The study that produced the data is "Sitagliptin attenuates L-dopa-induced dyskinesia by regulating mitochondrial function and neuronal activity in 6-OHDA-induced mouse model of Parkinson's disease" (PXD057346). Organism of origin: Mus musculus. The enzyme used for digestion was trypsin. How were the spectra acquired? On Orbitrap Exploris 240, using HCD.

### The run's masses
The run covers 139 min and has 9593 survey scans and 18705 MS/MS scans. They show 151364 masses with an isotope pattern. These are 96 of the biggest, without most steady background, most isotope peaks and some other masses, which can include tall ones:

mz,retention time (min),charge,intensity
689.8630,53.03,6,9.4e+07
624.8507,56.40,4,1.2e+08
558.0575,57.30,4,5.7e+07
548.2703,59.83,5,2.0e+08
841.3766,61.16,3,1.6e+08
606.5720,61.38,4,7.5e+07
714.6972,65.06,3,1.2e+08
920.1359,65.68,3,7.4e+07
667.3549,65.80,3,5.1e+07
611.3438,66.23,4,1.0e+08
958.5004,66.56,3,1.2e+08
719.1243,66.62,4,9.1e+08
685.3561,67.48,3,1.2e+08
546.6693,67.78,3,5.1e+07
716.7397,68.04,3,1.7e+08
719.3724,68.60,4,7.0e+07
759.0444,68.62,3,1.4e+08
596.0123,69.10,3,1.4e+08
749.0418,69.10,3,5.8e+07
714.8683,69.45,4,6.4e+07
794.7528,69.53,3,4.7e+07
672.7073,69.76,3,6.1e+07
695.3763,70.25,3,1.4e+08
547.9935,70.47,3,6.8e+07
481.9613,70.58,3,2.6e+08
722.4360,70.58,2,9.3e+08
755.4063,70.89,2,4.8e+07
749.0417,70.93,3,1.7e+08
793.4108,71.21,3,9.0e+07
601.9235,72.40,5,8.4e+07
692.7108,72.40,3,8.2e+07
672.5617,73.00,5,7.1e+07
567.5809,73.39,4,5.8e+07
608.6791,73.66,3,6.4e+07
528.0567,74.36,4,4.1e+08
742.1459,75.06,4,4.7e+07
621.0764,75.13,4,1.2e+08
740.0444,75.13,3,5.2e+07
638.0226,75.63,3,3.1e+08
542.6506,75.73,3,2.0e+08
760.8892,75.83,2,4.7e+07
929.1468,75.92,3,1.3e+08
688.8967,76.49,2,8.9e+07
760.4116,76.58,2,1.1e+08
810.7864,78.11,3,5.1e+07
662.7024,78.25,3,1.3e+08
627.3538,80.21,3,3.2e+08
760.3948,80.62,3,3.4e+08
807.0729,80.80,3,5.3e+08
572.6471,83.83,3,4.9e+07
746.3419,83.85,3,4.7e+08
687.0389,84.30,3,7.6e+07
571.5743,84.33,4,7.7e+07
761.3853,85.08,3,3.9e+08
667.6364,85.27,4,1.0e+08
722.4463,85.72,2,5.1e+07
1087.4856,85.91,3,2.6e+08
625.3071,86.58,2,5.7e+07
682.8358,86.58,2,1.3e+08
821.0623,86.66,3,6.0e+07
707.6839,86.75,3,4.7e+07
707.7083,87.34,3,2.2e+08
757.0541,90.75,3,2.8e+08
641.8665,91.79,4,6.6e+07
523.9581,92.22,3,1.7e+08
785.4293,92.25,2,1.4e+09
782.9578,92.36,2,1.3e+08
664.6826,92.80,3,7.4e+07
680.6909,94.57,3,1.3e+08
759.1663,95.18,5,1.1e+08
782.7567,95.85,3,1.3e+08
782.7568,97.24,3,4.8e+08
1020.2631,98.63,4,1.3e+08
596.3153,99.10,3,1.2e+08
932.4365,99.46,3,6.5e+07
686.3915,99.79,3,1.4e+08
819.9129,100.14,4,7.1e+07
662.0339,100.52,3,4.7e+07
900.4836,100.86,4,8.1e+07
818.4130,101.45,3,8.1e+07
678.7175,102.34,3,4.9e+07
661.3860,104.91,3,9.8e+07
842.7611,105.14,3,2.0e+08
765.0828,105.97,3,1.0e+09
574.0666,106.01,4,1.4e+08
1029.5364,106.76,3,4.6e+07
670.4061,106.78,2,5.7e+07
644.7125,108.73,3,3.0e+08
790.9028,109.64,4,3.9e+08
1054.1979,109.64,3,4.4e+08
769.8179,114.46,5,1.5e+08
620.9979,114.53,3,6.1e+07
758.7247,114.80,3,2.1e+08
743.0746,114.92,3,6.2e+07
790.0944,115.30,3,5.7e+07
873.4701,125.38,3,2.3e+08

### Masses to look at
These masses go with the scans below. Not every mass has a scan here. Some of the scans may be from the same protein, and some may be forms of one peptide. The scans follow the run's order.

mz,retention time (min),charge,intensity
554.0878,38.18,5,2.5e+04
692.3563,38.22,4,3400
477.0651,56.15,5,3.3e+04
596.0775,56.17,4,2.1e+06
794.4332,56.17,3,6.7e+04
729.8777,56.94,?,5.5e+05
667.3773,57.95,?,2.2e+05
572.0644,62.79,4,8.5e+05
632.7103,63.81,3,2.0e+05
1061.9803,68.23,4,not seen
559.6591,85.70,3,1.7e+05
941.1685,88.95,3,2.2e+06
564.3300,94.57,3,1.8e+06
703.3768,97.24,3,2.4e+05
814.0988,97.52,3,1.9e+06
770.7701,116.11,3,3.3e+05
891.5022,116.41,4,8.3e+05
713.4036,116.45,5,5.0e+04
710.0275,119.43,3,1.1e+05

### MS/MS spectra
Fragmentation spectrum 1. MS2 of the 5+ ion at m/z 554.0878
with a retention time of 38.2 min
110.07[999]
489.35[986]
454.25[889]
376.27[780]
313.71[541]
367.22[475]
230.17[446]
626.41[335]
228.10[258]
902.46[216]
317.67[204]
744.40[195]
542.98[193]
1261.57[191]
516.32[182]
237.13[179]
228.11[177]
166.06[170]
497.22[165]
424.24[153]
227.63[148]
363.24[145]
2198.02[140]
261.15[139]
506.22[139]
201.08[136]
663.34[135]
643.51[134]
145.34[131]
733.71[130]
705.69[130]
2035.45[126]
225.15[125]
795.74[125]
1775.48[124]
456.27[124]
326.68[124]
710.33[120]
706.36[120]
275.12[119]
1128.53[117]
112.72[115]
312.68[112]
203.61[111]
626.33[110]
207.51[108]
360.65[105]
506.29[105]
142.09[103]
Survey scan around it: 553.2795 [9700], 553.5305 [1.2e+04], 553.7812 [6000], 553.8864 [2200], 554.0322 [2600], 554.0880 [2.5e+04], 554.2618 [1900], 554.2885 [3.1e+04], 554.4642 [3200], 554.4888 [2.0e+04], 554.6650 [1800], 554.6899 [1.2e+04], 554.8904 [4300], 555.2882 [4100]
Rank 1: [TMT6plex]-HSPTEDDESAK[TMT6plex]AEADVHLK[TMT6plex] (very high)
Assigned peaks: [(110.07, "immonium H"), (201.08, "int(AE)"), (227.63, "b2++"), (230.17, "cleaved tag"), (237.13, "int(VH)"), (313.71, "y3++"), (317.67, "b4-H2O++"), (326.68, "b4++"), (363.24, "y4++"), (367.22, "b1"), (376.27, "y1"), (454.25, "b2"), (456.27, "y6++"), (489.35, "y2"), (497.22, "b7-H2O++"), (506.22, "b7++"), (516.32, "int(SAK[TMT6plex])"), (542.98, "y11+++"), (626.41, "y3"), (705.69, "y15+++")]

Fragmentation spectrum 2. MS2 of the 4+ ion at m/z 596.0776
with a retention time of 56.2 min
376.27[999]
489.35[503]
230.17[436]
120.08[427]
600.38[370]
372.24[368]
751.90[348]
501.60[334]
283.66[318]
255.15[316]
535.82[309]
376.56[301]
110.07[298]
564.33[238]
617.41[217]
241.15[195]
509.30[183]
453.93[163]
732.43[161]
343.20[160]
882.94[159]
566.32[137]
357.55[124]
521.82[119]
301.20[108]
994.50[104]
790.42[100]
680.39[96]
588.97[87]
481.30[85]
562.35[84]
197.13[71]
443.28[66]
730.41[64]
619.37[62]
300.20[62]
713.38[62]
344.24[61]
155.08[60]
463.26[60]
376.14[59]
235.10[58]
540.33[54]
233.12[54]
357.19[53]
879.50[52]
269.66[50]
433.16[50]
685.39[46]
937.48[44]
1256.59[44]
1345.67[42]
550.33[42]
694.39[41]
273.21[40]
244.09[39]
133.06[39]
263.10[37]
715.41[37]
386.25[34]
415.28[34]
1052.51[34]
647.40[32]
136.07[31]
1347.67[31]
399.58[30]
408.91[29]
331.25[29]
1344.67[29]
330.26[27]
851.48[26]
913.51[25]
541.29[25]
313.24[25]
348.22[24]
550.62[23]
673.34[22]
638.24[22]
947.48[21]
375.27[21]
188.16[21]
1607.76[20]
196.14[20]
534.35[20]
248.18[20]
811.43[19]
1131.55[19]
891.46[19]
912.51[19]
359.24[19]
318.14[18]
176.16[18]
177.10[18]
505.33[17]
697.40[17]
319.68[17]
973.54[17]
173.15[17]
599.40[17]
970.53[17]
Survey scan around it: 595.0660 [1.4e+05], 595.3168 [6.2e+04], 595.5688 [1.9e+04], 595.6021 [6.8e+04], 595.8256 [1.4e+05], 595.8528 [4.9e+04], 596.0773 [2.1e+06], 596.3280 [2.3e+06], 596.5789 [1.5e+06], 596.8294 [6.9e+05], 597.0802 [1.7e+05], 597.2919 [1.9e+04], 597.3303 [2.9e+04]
Rank 1: [TMT6plex]-AAHGFK[TMT6plex]GPYDFDQIK[TMT6plex] (very high)
Assigned peaks: [(110.07, "immonium H"), (120.08, "immonium F"), (136.07, "immonium Y"), (155.08, "int(GP)"), (230.17, "cleaved tag"), (235.10, "int(DF-CO)"), (244.09, "int(DQ)"), (255.15, "b3++"), (263.10, "int(DF)"), (273.21, "a1"), (283.66, "b4++"), (301.20, "b1"), (318.14, "int(GPY)"), (344.24, "a2"), (357.19, "b5++"), (357.55, "b6+++"), (359.24, "y1-NH3"), (372.24, "b2"), (376.14, "int(PYD)"), (376.27, "y1"), (376.56, "b7+++"), (408.91, "b8+++"), (415.28, "int(K[TMT6plex]G)"), (433.16, "int(GPYD)"), (463.26, "b9+++"), (481.30, "a3"), (489.35, "y2"), (501.60, "b10+++"), (505.33, "int(FK[TMT6plex])"), (509.30, "b3"), (535.82, "b6++"), (550.62, "b11+++"), (562.35, "int(GFK[TMT6plex])"), (564.33, "b7++"), (566.32, "b4"), (588.97, "b12+++"), (600.38, "y3-NH3"), (617.41, "y3"), (619.37, "int(GFK[TMT6plex]G)"), (638.24, "int(PYDFD)"), (685.39, "b9-H2O++"), (694.39, "b9++"), (713.38, "b5"), (715.41, "y4-NH3"), (732.43, "y4"), (751.90, "b10++"), (879.50, "y5"), (882.94, "b12++"), (994.50, "b14-H2O++")]

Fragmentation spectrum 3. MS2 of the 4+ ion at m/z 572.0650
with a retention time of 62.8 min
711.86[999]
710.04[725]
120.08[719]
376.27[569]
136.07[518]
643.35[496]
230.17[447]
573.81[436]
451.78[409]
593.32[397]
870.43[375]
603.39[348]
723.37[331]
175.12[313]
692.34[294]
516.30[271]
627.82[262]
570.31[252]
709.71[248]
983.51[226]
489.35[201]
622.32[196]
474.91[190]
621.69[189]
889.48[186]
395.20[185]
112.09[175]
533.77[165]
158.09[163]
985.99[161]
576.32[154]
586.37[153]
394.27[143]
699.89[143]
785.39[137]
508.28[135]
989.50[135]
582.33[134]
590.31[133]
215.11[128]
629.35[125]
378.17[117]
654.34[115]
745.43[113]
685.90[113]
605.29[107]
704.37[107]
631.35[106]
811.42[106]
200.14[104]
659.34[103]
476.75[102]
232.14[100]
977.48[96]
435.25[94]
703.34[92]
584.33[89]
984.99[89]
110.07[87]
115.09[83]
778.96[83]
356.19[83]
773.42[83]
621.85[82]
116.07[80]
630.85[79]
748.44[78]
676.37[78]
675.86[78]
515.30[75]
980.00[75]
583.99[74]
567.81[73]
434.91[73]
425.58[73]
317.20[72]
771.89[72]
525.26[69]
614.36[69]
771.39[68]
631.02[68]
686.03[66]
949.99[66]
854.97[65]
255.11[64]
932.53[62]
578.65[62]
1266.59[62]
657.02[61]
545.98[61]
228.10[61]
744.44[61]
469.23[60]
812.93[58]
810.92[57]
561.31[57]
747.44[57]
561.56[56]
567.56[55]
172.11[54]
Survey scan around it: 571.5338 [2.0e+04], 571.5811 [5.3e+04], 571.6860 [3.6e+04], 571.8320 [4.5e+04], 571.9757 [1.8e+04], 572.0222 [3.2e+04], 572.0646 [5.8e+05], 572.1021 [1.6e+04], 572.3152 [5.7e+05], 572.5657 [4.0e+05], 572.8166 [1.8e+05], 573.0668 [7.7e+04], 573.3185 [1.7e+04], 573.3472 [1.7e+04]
Rank 1: [TMT6plex]-SNLDRHNLQDFINIK[TMT6plex] (very high)
Assigned peaks: [(110.07, "immonium H"), (112.09, "immonium R-NH3"), (120.08, "immonium F"), (230.17, "cleaved tag"), (317.20, "b1"), (356.19, "b7+++"), (376.27, "y1"), (474.91, "b10+++"), (476.75, "b6++"), (489.35, "y2"), (525.26, "b7-NH3++"), (533.77, "b7++"), (567.56, "p-H2O++++"), (567.81, "p-NH3++++"), (586.37, "y3-NH3"), (590.31, "b8++"), (603.39, "y3"), (631.35, "a4"), (654.34, "b9++"), (657.02, "y14+++"), (659.34, "b4"), (703.34, "b10-NH3++"), (711.86, "b10++"), (785.39, "b11++")]

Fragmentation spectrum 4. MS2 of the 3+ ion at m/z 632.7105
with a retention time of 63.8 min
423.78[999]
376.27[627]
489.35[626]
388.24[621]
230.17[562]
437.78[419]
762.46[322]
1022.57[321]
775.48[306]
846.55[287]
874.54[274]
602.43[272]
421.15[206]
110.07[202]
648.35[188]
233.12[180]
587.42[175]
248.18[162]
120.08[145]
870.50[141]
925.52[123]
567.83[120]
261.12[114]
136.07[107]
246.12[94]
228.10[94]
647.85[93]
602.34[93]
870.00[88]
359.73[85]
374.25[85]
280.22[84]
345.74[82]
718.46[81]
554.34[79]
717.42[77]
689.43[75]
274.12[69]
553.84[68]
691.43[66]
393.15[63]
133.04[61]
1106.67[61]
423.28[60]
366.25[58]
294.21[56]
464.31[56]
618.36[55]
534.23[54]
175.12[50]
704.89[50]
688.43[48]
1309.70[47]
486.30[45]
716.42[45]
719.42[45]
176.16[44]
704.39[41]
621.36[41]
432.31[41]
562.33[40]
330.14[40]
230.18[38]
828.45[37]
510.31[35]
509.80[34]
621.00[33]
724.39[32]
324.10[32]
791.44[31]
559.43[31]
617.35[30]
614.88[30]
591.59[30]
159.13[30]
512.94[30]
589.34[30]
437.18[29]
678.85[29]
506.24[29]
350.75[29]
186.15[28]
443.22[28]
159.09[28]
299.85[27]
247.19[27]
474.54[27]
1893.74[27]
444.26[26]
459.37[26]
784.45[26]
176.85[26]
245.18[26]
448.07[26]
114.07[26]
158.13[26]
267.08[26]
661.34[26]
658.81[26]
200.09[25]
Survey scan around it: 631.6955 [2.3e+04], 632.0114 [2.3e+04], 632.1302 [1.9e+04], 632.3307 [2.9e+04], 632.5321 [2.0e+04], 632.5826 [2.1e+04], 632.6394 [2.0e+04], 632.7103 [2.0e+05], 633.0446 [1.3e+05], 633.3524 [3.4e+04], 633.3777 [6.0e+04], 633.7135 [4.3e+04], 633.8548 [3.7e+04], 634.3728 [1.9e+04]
Rank 1: [TMT6plex]-K[TMT6plex]MGVPYC[Carbamidomethyl]IIK[TMT6plex] (very high)
Assigned peaks: [(133.04, "immonium C(cam)"), (136.07, "immonium Y"), (230.17, "cleaved tag"), (233.12, "int(PY-CO)"), (245.18, "y2++"), (246.12, "int(C[Carbamidomethyl]I-CO)"), (261.12, "int(PY)"), (274.12, "int(C[Carbamidomethyl]I)"), (294.21, "b1++"), (324.10, "int(YC[Carbamidomethyl])"), (359.73, "b2++"), (376.27, "y1"), (388.24, "b3++"), (421.15, "int(PYC[Carbamidomethyl])"), (437.18, "int(YC[Carbamidomethyl]I)"), (437.78, "b4++"), (486.30, "b5++"), (489.35, "y2"), (534.23, "int(PYC[Carbamidomethyl]I)"), (559.43, "a1"), (567.83, "b6++"), (587.42, "b1"), (602.43, "y3"), (647.85, "b7++"), (704.39, "b8++"), (704.89, "b8++ isotope"), (718.46, "b2"), (762.46, "y4"), (775.48, "b3"), (846.55, "a4"), (874.54, "b4"), (925.52, "y5"), (1022.57, "y6"), (1309.70, "y9")]

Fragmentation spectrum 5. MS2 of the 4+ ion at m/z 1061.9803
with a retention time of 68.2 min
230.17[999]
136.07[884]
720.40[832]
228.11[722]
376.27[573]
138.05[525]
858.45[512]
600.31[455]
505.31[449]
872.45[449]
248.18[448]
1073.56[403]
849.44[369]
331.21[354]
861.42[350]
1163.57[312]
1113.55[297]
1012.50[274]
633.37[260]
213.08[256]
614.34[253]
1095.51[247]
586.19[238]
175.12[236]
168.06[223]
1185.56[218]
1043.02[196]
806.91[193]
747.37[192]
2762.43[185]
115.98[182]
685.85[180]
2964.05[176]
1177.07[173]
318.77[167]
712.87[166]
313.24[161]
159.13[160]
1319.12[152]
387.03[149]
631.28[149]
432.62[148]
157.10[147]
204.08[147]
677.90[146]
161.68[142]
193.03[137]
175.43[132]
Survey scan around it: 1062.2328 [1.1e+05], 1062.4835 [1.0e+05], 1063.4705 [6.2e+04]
Rank 1: [TMT6plex]-TPGDFNYAYQK[TMT6plex]PENAAGSPDEEDYDYESQEK[TMT6plex] (high)
Assigned peaks: [(136.07, "immonium Y"), (213.08, "int(PD)"), (230.17, "cleaved tag"), (331.21, "b1"), (376.27, "y1"), (505.31, "y2"), (586.19, "int(PDEED)"), (600.31, "b4"), (633.37, "y3"), (720.40, "y4"), (747.37, "b5"), (849.44, "y5"), (861.42, "b6"), (872.45, "b11++"), (1012.50, "y6"), (1095.51, "b8"), (1113.55, "b16++"), (1177.07, "b18-NH3++")]

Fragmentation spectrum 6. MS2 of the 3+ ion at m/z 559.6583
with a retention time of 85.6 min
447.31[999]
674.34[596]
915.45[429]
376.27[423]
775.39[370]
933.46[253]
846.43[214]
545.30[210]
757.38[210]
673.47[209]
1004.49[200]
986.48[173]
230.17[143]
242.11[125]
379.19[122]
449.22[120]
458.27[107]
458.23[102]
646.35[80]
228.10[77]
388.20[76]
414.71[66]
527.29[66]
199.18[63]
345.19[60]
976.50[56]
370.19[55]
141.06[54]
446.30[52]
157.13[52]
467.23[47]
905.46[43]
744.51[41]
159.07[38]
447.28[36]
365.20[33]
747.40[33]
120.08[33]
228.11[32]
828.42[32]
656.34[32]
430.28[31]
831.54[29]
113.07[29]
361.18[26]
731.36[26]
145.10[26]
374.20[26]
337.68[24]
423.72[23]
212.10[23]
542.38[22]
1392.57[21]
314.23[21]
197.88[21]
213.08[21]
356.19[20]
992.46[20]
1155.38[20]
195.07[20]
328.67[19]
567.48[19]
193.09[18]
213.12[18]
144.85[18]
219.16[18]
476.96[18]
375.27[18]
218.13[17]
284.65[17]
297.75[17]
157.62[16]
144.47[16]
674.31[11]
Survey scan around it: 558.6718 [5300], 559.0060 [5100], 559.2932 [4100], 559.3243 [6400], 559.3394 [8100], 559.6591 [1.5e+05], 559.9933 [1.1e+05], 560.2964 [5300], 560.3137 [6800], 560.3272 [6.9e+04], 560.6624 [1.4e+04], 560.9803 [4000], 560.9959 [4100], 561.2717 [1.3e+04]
Rank 1: [TMT6plex]-DLSETASALLAK[TMT6plex] (very high)
Assigned peaks: [(141.06, "int(AS-H2O)"), (159.07, "int(AS)"), (230.17, "cleaved tag"), (345.19, "b1"), (376.27, "y1"), (430.28, "a2"), (447.31, "y2"), (458.27, "b2"), (527.29, "b3-H2O"), (542.38, "y3-H2O"), (545.30, "b3"), (646.35, "a4"), (656.34, "b4-H2O"), (673.47, "y4"), (674.34, "b4"), (744.51, "y5"), (747.40, "a5"), (757.38, "b5-H2O"), (775.39, "b5"), (828.42, "b6-H2O"), (831.54, "y6"), (846.43, "b6"), (905.46, "a7"), (915.45, "b7-H2O"), (933.46, "b7"), (976.50, "a8"), (986.48, "b8-H2O"), (1004.49, "b8")]

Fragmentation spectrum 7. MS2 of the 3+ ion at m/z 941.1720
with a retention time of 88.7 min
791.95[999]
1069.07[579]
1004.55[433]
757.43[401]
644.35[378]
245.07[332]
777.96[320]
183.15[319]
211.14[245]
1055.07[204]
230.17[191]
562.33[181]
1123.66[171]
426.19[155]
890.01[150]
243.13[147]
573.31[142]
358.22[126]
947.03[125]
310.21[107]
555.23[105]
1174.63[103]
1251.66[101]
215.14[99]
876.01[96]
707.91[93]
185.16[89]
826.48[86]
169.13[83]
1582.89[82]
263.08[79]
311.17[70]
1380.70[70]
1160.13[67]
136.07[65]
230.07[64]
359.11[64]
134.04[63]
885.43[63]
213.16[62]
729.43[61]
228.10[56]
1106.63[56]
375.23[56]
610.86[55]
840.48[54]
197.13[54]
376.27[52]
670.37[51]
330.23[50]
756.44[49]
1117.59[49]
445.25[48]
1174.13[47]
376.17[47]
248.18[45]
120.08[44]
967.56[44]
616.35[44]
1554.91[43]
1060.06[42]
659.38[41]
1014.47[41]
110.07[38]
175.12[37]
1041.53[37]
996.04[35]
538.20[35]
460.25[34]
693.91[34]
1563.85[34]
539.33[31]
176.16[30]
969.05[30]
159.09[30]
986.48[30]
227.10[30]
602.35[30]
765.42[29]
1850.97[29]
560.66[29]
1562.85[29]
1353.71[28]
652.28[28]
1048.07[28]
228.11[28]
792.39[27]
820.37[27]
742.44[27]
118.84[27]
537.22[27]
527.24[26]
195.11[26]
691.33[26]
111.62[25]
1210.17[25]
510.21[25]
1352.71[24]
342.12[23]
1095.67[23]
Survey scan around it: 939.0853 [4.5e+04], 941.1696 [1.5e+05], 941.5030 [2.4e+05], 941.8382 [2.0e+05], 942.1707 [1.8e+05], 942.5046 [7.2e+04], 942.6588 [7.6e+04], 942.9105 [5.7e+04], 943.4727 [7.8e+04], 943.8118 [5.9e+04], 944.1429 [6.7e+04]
Rank 1: [TMT6plex]-QSQALPLRPPPPAPVNDEPIVIED (very high)
Assigned peaks: [(134.04, "y1"), (169.13, "int(PV-CO)"), (183.15, "int(LP-CO)"), (185.16, "int(IV-CO)"), (195.11, "int(PP)"), (197.13, "int(PV)"), (211.14, "int(LP)"), (213.16, "int(IV)"), (215.14, "int(IE-CO)"), (227.10, "int(EP)"), (230.07, "int(ND)"), (230.17, "cleaved tag"), (243.13, "int(IE)"), (245.07, "y2-H2O"), (263.08, "y2"), (310.21, "int(PIV)"), (311.17, "int(PVN)"), (330.23, "a1"), (342.12, "int(DEP)"), (358.22, "b1"), (359.11, "int(NDE)"), (376.17, "y3"), (426.19, "int(PVND)"), (445.25, "b2"), (460.25, "int(PPPPA)"), (555.23, "int(PVNDE)"), (562.33, "b8++"), (573.31, "b3"), (610.86, "b9++"), (616.35, "a4"), (644.35, "b4"), (652.28, "int(PVNDEP)"), (659.38, "b10++"), (707.91, "b11++"), (729.43, "a5"), (756.44, "b12++"), (757.43, "b5"), (791.95, "b13++"), (840.48, "b14++"), (890.01, "b15++"), (947.03, "b16++"), (967.56, "b7"), (996.04, "b17-NH3++"), (1004.55, "b17++"), (1060.06, "b18-H2O++"), (1069.07, "b18++"), (1095.67, "a8"), (1106.63, "b8-NH3"), (1117.59, "b19++"), (1123.66, "b8"), (1174.13, "b20++"), (1174.63, "b20++ isotope"), (1554.91, "a13"), (1582.89, "b13")]

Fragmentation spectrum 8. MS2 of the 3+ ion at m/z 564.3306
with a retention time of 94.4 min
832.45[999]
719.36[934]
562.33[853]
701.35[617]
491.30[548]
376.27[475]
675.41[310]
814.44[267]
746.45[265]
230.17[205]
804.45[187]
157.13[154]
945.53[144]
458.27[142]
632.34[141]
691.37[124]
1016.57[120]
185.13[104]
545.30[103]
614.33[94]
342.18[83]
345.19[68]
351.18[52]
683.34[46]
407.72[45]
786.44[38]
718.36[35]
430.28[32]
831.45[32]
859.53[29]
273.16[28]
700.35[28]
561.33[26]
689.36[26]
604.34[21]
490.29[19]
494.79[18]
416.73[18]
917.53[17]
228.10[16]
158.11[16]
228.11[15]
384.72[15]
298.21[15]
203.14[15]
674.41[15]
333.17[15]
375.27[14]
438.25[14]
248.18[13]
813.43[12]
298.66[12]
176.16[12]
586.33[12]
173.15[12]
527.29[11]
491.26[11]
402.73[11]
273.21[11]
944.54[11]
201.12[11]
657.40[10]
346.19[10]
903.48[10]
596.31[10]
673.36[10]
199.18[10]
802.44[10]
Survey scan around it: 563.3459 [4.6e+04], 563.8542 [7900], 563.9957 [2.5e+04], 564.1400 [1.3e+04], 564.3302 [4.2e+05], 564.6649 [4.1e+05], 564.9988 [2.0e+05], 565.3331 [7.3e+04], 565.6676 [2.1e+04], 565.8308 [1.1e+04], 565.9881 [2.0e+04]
Rank 1: [TMT6plex]-DISSSLIALADK[TMT6plex] (very high)
Assigned peaks: [(157.13, "int(IA-CO)"), (185.13, "int(IA)"), (201.12, "int(IS)"), (230.17, "cleaved tag"), (273.16, "y3-NH3++"), (298.21, "int(LIA)"), (345.19, "b1"), (376.27, "y1"), (430.28, "a2"), (458.27, "b2"), (491.30, "y2"), (527.29, "b3-H2O"), (545.30, "b3"), (562.33, "y3"), (604.34, "a4"), (614.33, "b4-H2O"), (632.34, "b4"), (657.40, "y4-H2O"), (675.41, "y4"), (691.37, "a5"), (701.35, "b5-H2O"), (719.36, "b5"), (746.45, "y5"), (804.45, "a6"), (814.44, "b6-H2O"), (832.45, "b6"), (859.53, "y6"), (917.53, "a7"), (945.53, "b7"), (1016.57, "b8")]

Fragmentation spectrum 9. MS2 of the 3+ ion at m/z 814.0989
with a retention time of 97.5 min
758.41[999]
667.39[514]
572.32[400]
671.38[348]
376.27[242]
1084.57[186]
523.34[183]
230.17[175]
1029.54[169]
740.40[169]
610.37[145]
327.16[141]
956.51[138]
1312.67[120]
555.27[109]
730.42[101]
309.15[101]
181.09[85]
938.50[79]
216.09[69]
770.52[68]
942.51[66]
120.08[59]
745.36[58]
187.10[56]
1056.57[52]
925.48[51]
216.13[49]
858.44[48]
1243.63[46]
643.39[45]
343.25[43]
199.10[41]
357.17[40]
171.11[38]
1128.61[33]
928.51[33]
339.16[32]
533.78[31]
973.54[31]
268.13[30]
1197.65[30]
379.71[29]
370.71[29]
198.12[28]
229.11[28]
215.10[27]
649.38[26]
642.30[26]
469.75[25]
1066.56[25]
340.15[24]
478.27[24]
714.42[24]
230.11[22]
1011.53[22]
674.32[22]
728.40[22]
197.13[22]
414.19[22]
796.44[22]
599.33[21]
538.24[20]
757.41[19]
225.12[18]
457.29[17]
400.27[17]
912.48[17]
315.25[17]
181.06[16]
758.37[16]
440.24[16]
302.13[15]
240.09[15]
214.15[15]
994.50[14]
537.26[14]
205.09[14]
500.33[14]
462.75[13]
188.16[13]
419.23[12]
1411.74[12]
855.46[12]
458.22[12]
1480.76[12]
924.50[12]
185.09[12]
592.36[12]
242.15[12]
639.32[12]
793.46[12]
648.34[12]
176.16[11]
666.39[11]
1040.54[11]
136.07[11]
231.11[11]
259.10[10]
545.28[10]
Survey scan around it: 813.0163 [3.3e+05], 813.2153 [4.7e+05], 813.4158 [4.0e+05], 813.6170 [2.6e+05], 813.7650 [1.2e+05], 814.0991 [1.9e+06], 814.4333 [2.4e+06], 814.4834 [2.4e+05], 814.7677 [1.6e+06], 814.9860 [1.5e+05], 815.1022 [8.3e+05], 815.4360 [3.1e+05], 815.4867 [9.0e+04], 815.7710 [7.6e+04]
Rank 1: [TMT6plex]-LGGDVSPTQIDVSQFGSFK[TMT6plex] (very high)
Assigned peaks: [(120.08, "immonium F"), (171.11, "int(PT-CO)"), (181.09, "int(PT-H2O)"), (185.09, "int(SP)"), (187.10, "int(VS)"), (199.10, "int(PT)"), (205.09, "int(FG)"), (214.15, "int(QI-CO)"), (215.10, "int(DV)"), (216.09, "int(SQ)"), (229.11, "int(ID)"), (230.11, "int(TQ)"), (230.17, "cleaved tag"), (242.15, "int(QI)"), (302.13, "int(DVS)"), (309.15, "int(PTQ-H2O)"), (315.25, "a1"), (327.16, "int(PTQ)"), (343.25, "b1"), (357.17, "int(QID)"), (376.27, "y1"), (400.27, "b2"), (414.19, "int(SPTQ)"), (440.24, "int(PTQI)"), (457.29, "b3"), (458.22, "int(TQID)"), (462.75, "y6-H2O++"), (523.34, "y2"), (555.27, "int(PTQID)"), (572.32, "b4"), (592.36, "y3-H2O"), (610.37, "y3"), (643.39, "a5"), (649.38, "y4-H2O"), (667.39, "y4"), (671.38, "b5"), (730.42, "a6"), (740.40, "b6-H2O"), (758.41, "b6"), (796.44, "y5-H2O"), (855.46, "b7"), (924.50, "y6-H2O"), (925.48, "y6-NH3"), (928.51, "a8"), (938.50, "b8-H2O"), (942.51, "y6"), (956.51, "b8"), (1011.53, "y7-H2O"), (1029.54, "y7"), (1056.57, "a9"), (1066.56, "b9-H2O"), (1084.57, "b9"), (1128.61, "y8"), (1197.65, "b10"), (1243.63, "y9"), (1312.67, "b11"), (1411.74, "b12"), (1480.76, "b13-H2O")]
Probable second peptide in the scan: [TMT6plex]-WEEAIPLALK[TMT6plex] (2+, m/z 814.48): b2 545.28, b3 674.32, b4 745.36, y5 770.52, b5 858.44

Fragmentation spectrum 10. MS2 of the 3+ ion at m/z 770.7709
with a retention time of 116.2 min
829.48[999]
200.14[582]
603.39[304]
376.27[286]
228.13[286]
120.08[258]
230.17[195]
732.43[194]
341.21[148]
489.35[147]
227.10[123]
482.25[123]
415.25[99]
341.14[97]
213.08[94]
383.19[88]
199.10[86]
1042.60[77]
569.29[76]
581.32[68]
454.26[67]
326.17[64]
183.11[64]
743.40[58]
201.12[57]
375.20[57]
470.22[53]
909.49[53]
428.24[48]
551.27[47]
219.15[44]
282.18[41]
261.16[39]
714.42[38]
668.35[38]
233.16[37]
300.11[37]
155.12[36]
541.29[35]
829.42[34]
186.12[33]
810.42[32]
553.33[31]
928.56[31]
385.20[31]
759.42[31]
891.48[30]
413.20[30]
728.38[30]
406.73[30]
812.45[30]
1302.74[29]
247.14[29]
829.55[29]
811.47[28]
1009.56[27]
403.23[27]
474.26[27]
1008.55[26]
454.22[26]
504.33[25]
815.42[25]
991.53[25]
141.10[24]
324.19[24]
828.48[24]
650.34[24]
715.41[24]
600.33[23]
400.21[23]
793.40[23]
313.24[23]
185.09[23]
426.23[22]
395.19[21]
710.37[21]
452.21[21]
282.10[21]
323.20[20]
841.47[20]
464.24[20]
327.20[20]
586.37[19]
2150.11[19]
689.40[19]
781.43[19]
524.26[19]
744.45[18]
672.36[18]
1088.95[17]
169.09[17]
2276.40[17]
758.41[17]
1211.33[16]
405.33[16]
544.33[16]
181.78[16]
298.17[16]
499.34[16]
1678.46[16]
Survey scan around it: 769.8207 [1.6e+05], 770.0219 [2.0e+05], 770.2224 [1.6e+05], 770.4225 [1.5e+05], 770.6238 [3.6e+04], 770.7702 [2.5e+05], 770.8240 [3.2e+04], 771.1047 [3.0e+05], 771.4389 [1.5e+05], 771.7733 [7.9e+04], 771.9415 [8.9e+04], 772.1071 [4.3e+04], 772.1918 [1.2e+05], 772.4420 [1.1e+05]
Rank 1: NLISPDLGVVFLNVPENLK[TMT6plex] (very high)
Assigned peaks: [(120.08, "immonium F"), (183.11, "int(IS-H2O)"), (185.09, "int(SP)"), (199.10, "int(PE-CO)"), (200.14, "a2"), (201.12, "int(IS)"), (213.08, "int(PD)"), (219.15, "int(VF-CO)"), (227.10, "int(PE)"), (228.13, "b2"), (230.17, "cleaved tag"), (233.16, "int(FL-CO)"), (247.14, "int(VF)"), (261.16, "int(FL)"), (282.10, "int(SPD-H2O)"), (298.17, "int(ISP)"), (300.11, "int(SPD)"), (323.20, "b3-H2O"), (324.19, "b3-NH3"), (326.17, "int(PDL)"), (327.20, "int(LNV)"), (341.14, "int(PEN)"), (341.21, "b3"), (375.20, "int(FLN)"), (376.27, "y1"), (383.19, "int(PDLG)"), (385.20, "int(DLGV)"), (403.23, "int(GVVF)"), (406.73, "y5-NH3++"), (413.20, "int(ISPD)"), (415.25, "y5++"), (428.24, "b4"), (454.22, "int(PENL)"), (474.26, "int(VFLN)"), (482.25, "int(PDLGV)"), (489.35, "y2"), (581.32, "int(PDLGVV)"), (586.37, "y3-NH3"), (603.39, "y3"), (714.42, "y4-H2O"), (715.41, "y4-NH3"), (732.43, "y4"), (793.40, "b8-NH3"), (810.42, "b8"), (811.47, "y5-H2O"), (812.45, "y5-NH3"), (829.48, "y5"), (891.48, "b9-H2O"), (909.49, "b9"), (928.56, "y6"), (991.53, "b10-NH3"), (1008.55, "b10"), (1009.56, "b10 isotope"), (1042.60, "y7"), (1302.74, "y9")]

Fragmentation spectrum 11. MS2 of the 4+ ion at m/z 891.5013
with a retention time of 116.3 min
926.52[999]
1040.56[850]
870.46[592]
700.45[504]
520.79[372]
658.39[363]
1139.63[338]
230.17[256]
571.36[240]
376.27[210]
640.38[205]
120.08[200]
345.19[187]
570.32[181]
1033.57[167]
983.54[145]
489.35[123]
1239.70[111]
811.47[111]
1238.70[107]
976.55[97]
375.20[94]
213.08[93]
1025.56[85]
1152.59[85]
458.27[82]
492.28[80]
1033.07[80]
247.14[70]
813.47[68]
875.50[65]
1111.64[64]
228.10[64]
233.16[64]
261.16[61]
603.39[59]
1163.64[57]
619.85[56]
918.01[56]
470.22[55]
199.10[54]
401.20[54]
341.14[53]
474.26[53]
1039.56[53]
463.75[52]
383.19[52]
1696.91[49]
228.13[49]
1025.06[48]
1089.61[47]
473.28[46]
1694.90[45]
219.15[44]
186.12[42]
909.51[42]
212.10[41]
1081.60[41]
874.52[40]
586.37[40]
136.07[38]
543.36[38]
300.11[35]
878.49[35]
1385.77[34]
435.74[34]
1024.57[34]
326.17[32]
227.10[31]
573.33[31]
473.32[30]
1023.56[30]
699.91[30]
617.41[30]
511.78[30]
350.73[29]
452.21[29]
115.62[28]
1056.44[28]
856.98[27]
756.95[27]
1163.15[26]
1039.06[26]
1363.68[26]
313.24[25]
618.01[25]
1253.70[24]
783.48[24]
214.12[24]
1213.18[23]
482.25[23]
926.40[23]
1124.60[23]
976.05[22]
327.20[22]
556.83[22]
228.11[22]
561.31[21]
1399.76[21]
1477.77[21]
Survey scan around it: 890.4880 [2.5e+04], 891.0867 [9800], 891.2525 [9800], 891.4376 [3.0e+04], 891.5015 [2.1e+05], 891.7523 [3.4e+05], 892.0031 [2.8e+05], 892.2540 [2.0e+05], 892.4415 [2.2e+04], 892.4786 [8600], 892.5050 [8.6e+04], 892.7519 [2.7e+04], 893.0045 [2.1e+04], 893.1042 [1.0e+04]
Compared with scan 10, the neutral mass is about 1252.69 Da heavier. Recurring here: scan 10's y1, y2 and y3.
Rank 1: [TMT6plex]-N[Deamidated]LISPDLGVVFLNVPENLK[TMT6plex]DPEPNIK[TMT6plex] (very high)
Assigned peaks: [(120.08, "immonium F"), (186.12, "int(NV-CO)"), (199.10, "int(PE-CO)"), (212.10, "int(PN)"), (213.08, "int(PD)"), (214.12, "int(NV)"), (219.15, "int(VF-CO)"), (227.10, "int(PE)"), (228.13, "int(LN)"), (230.17, "cleaved tag"), (233.16, "int(FL-CO)"), (247.14, "int(VF)"), (261.16, "int(FL)"), (300.11, "int(SPD)"), (326.17, "int(PDL)"), (327.20, "int(LNV)"), (341.14, "int(PEN)"), (345.19, "b1"), (350.73, "y4++"), (375.20, "int(FLN)"), (376.27, "y1"), (383.19, "int(PDLG)"), (458.27, "b2"), (473.28, "int(K[TMT6plex]D)"), (474.26, "int(VFLN)"), (482.25, "int(PDLGV)"), (489.35, "y2"), (543.36, "a3"), (571.36, "b3"), (586.37, "y3-NH3"), (603.39, "y3"), (618.01, "y12+++"), (640.38, "b4-H2O"), (658.39, "b4"), (699.91, "y8++"), (700.45, "y4"), (811.47, "y5-H2O"), (813.47, "y10++"), (870.46, "b6"), (909.51, "y6-NH3"), (918.01, "y12-NH3++"), (926.52, "y12++"), (976.05, "y13++"), (983.54, "b7"), (1024.57, "y14-NH3++"), (1025.06, "y14-NH3++ isotope"), (1025.56, "y14-NH3++ 2nd isotope"), (1033.07, "y14++"), (1033.57, "y14++ isotope"), (1040.56, "b8"), (1089.61, "y15++"), (1111.64, "a9"), (1139.63, "b9"), (1163.15, "y16++"), (1163.64, "y16++ isotope"), (1238.70, "b10"), (1239.70, "b10 isotope"), (1253.70, "y18-NH3++"), (1385.77, "b11")]

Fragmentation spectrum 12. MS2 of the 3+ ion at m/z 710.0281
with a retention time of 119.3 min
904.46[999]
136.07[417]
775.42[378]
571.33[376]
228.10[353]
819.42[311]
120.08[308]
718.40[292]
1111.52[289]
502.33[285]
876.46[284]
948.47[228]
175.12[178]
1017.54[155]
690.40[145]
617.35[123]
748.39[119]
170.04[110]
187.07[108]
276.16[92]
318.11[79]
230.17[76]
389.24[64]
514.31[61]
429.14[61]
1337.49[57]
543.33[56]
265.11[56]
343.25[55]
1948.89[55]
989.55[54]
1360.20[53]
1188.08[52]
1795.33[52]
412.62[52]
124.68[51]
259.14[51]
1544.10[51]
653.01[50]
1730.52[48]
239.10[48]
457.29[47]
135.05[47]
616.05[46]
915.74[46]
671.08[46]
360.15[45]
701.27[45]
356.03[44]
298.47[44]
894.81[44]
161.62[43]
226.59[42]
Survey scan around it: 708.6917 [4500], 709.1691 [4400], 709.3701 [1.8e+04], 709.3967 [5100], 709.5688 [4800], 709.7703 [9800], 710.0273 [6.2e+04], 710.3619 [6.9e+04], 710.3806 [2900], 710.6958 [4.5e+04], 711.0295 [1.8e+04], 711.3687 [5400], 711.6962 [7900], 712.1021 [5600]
Rank 1: [TMT6plex]-IGGGGFGEIYEAMDLLTR (very high)
Assigned peaks: [(120.08, "immonium F"), (136.07, "immonium Y"), (175.12, "y1"), (187.07, "int(GE)"), (230.17, "cleaved tag"), (259.14, "y2-NH3"), (276.16, "y2"), (318.11, "int(AMD)"), (343.25, "b1"), (360.15, "int(MDL)"), (389.24, "y3"), (457.29, "b3"), (502.33, "y4"), (514.31, "b4"), (543.33, "a5"), (571.33, "b5"), (617.35, "y5"), (690.40, "a6"), (718.40, "b6"), (748.39, "y6"), (775.42, "b7"), (819.42, "y7"), (876.46, "a8"), (904.46, "b8"), (948.47, "y8"), (989.55, "a9"), (1017.54, "b9"), (1111.52, "y9")]

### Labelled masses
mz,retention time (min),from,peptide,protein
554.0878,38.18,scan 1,[TMT6plex]-HSPTEDDESAK[TMT6plex]AEADVHLK[TMT6plex],Map1b
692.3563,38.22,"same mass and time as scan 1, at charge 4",[TMT6plex]-HSPTEDDESAK[TMT6plex]AEADVHLK[TMT6plex],Map1b
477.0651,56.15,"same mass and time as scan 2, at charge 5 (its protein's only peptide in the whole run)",[TMT6plex]-AAHGFK[TMT6plex]GPYDFDQIK[TMT6plex],Wdr44 (rests on one peptide)
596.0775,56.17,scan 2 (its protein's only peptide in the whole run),[TMT6plex]-AAHGFK[TMT6plex]GPYDFDQIK[TMT6plex],Wdr44 (rests on one peptide)
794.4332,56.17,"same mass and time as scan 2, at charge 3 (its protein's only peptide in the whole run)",[TMT6plex]-AAHGFK[TMT6plex]GPYDFDQIK[TMT6plex],Wdr44 (rests on one peptide)
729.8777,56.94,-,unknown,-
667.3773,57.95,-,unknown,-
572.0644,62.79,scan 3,[TMT6plex]-SNLDRHNLQDFINIK[TMT6plex],Map1b
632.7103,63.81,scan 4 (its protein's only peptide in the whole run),[TMT6plex]-K[TMT6plex]MGVPYC[Carbamidomethyl]IIK[TMT6plex],Rpl7a (rests on one peptide)
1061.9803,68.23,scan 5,[TMT6plex]-TPGDFNYAYQK[TMT6plex]PENAAGSPDEEDYDYESQEK[TMT6plex],Map1b
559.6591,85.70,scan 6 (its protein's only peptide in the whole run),[TMT6plex]-DLSETASALLAK[TMT6plex],Tspoap1 (rests on one peptide)
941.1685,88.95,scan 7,[TMT6plex]-QSQALPLRPPPPAPVNDEPIVIED,Mta1
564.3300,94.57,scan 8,[TMT6plex]-DISSSLIALADK[TMT6plex],Mta1
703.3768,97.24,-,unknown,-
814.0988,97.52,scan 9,[TMT6plex]-LGGDVSPTQIDVSQFGSFK[TMT6plex],Map1b
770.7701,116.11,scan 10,NLISPDLGVVFLNVPENLK[TMT6plex],Map1b
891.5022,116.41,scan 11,[TMT6plex]-N[Deamidated]LISPDLGVVFLNVPENLK[TMT6plex]DPEPNIK[TMT6plex],Map1b
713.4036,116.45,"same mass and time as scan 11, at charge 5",[TMT6plex]-N[Deamidated]LISPDLGVVFLNVPENLK[TMT6plex]DPEPNIK[TMT6plex],Map1b
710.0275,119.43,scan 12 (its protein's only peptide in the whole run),[TMT6plex]-IGGGGFGEIYEAMDLLTR,Ttbk1 (rests on one peptide)

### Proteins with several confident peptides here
- Scans 1, 3, 5, 9, 10 and 11: 6 peptides of Microtubule-associated protein 1B (Map1b, P14873). These scans cover residues 199-213, 348-373, 966-984, 1492-1510 and 1860-1890 of its 2464 residues.
- Scans 7 and 8: 2 peptides of Metastasis-associated protein MTA1 (Mta1, Q8K4B0). These scans cover residues 50-61 and 692-715 of its 715 residues.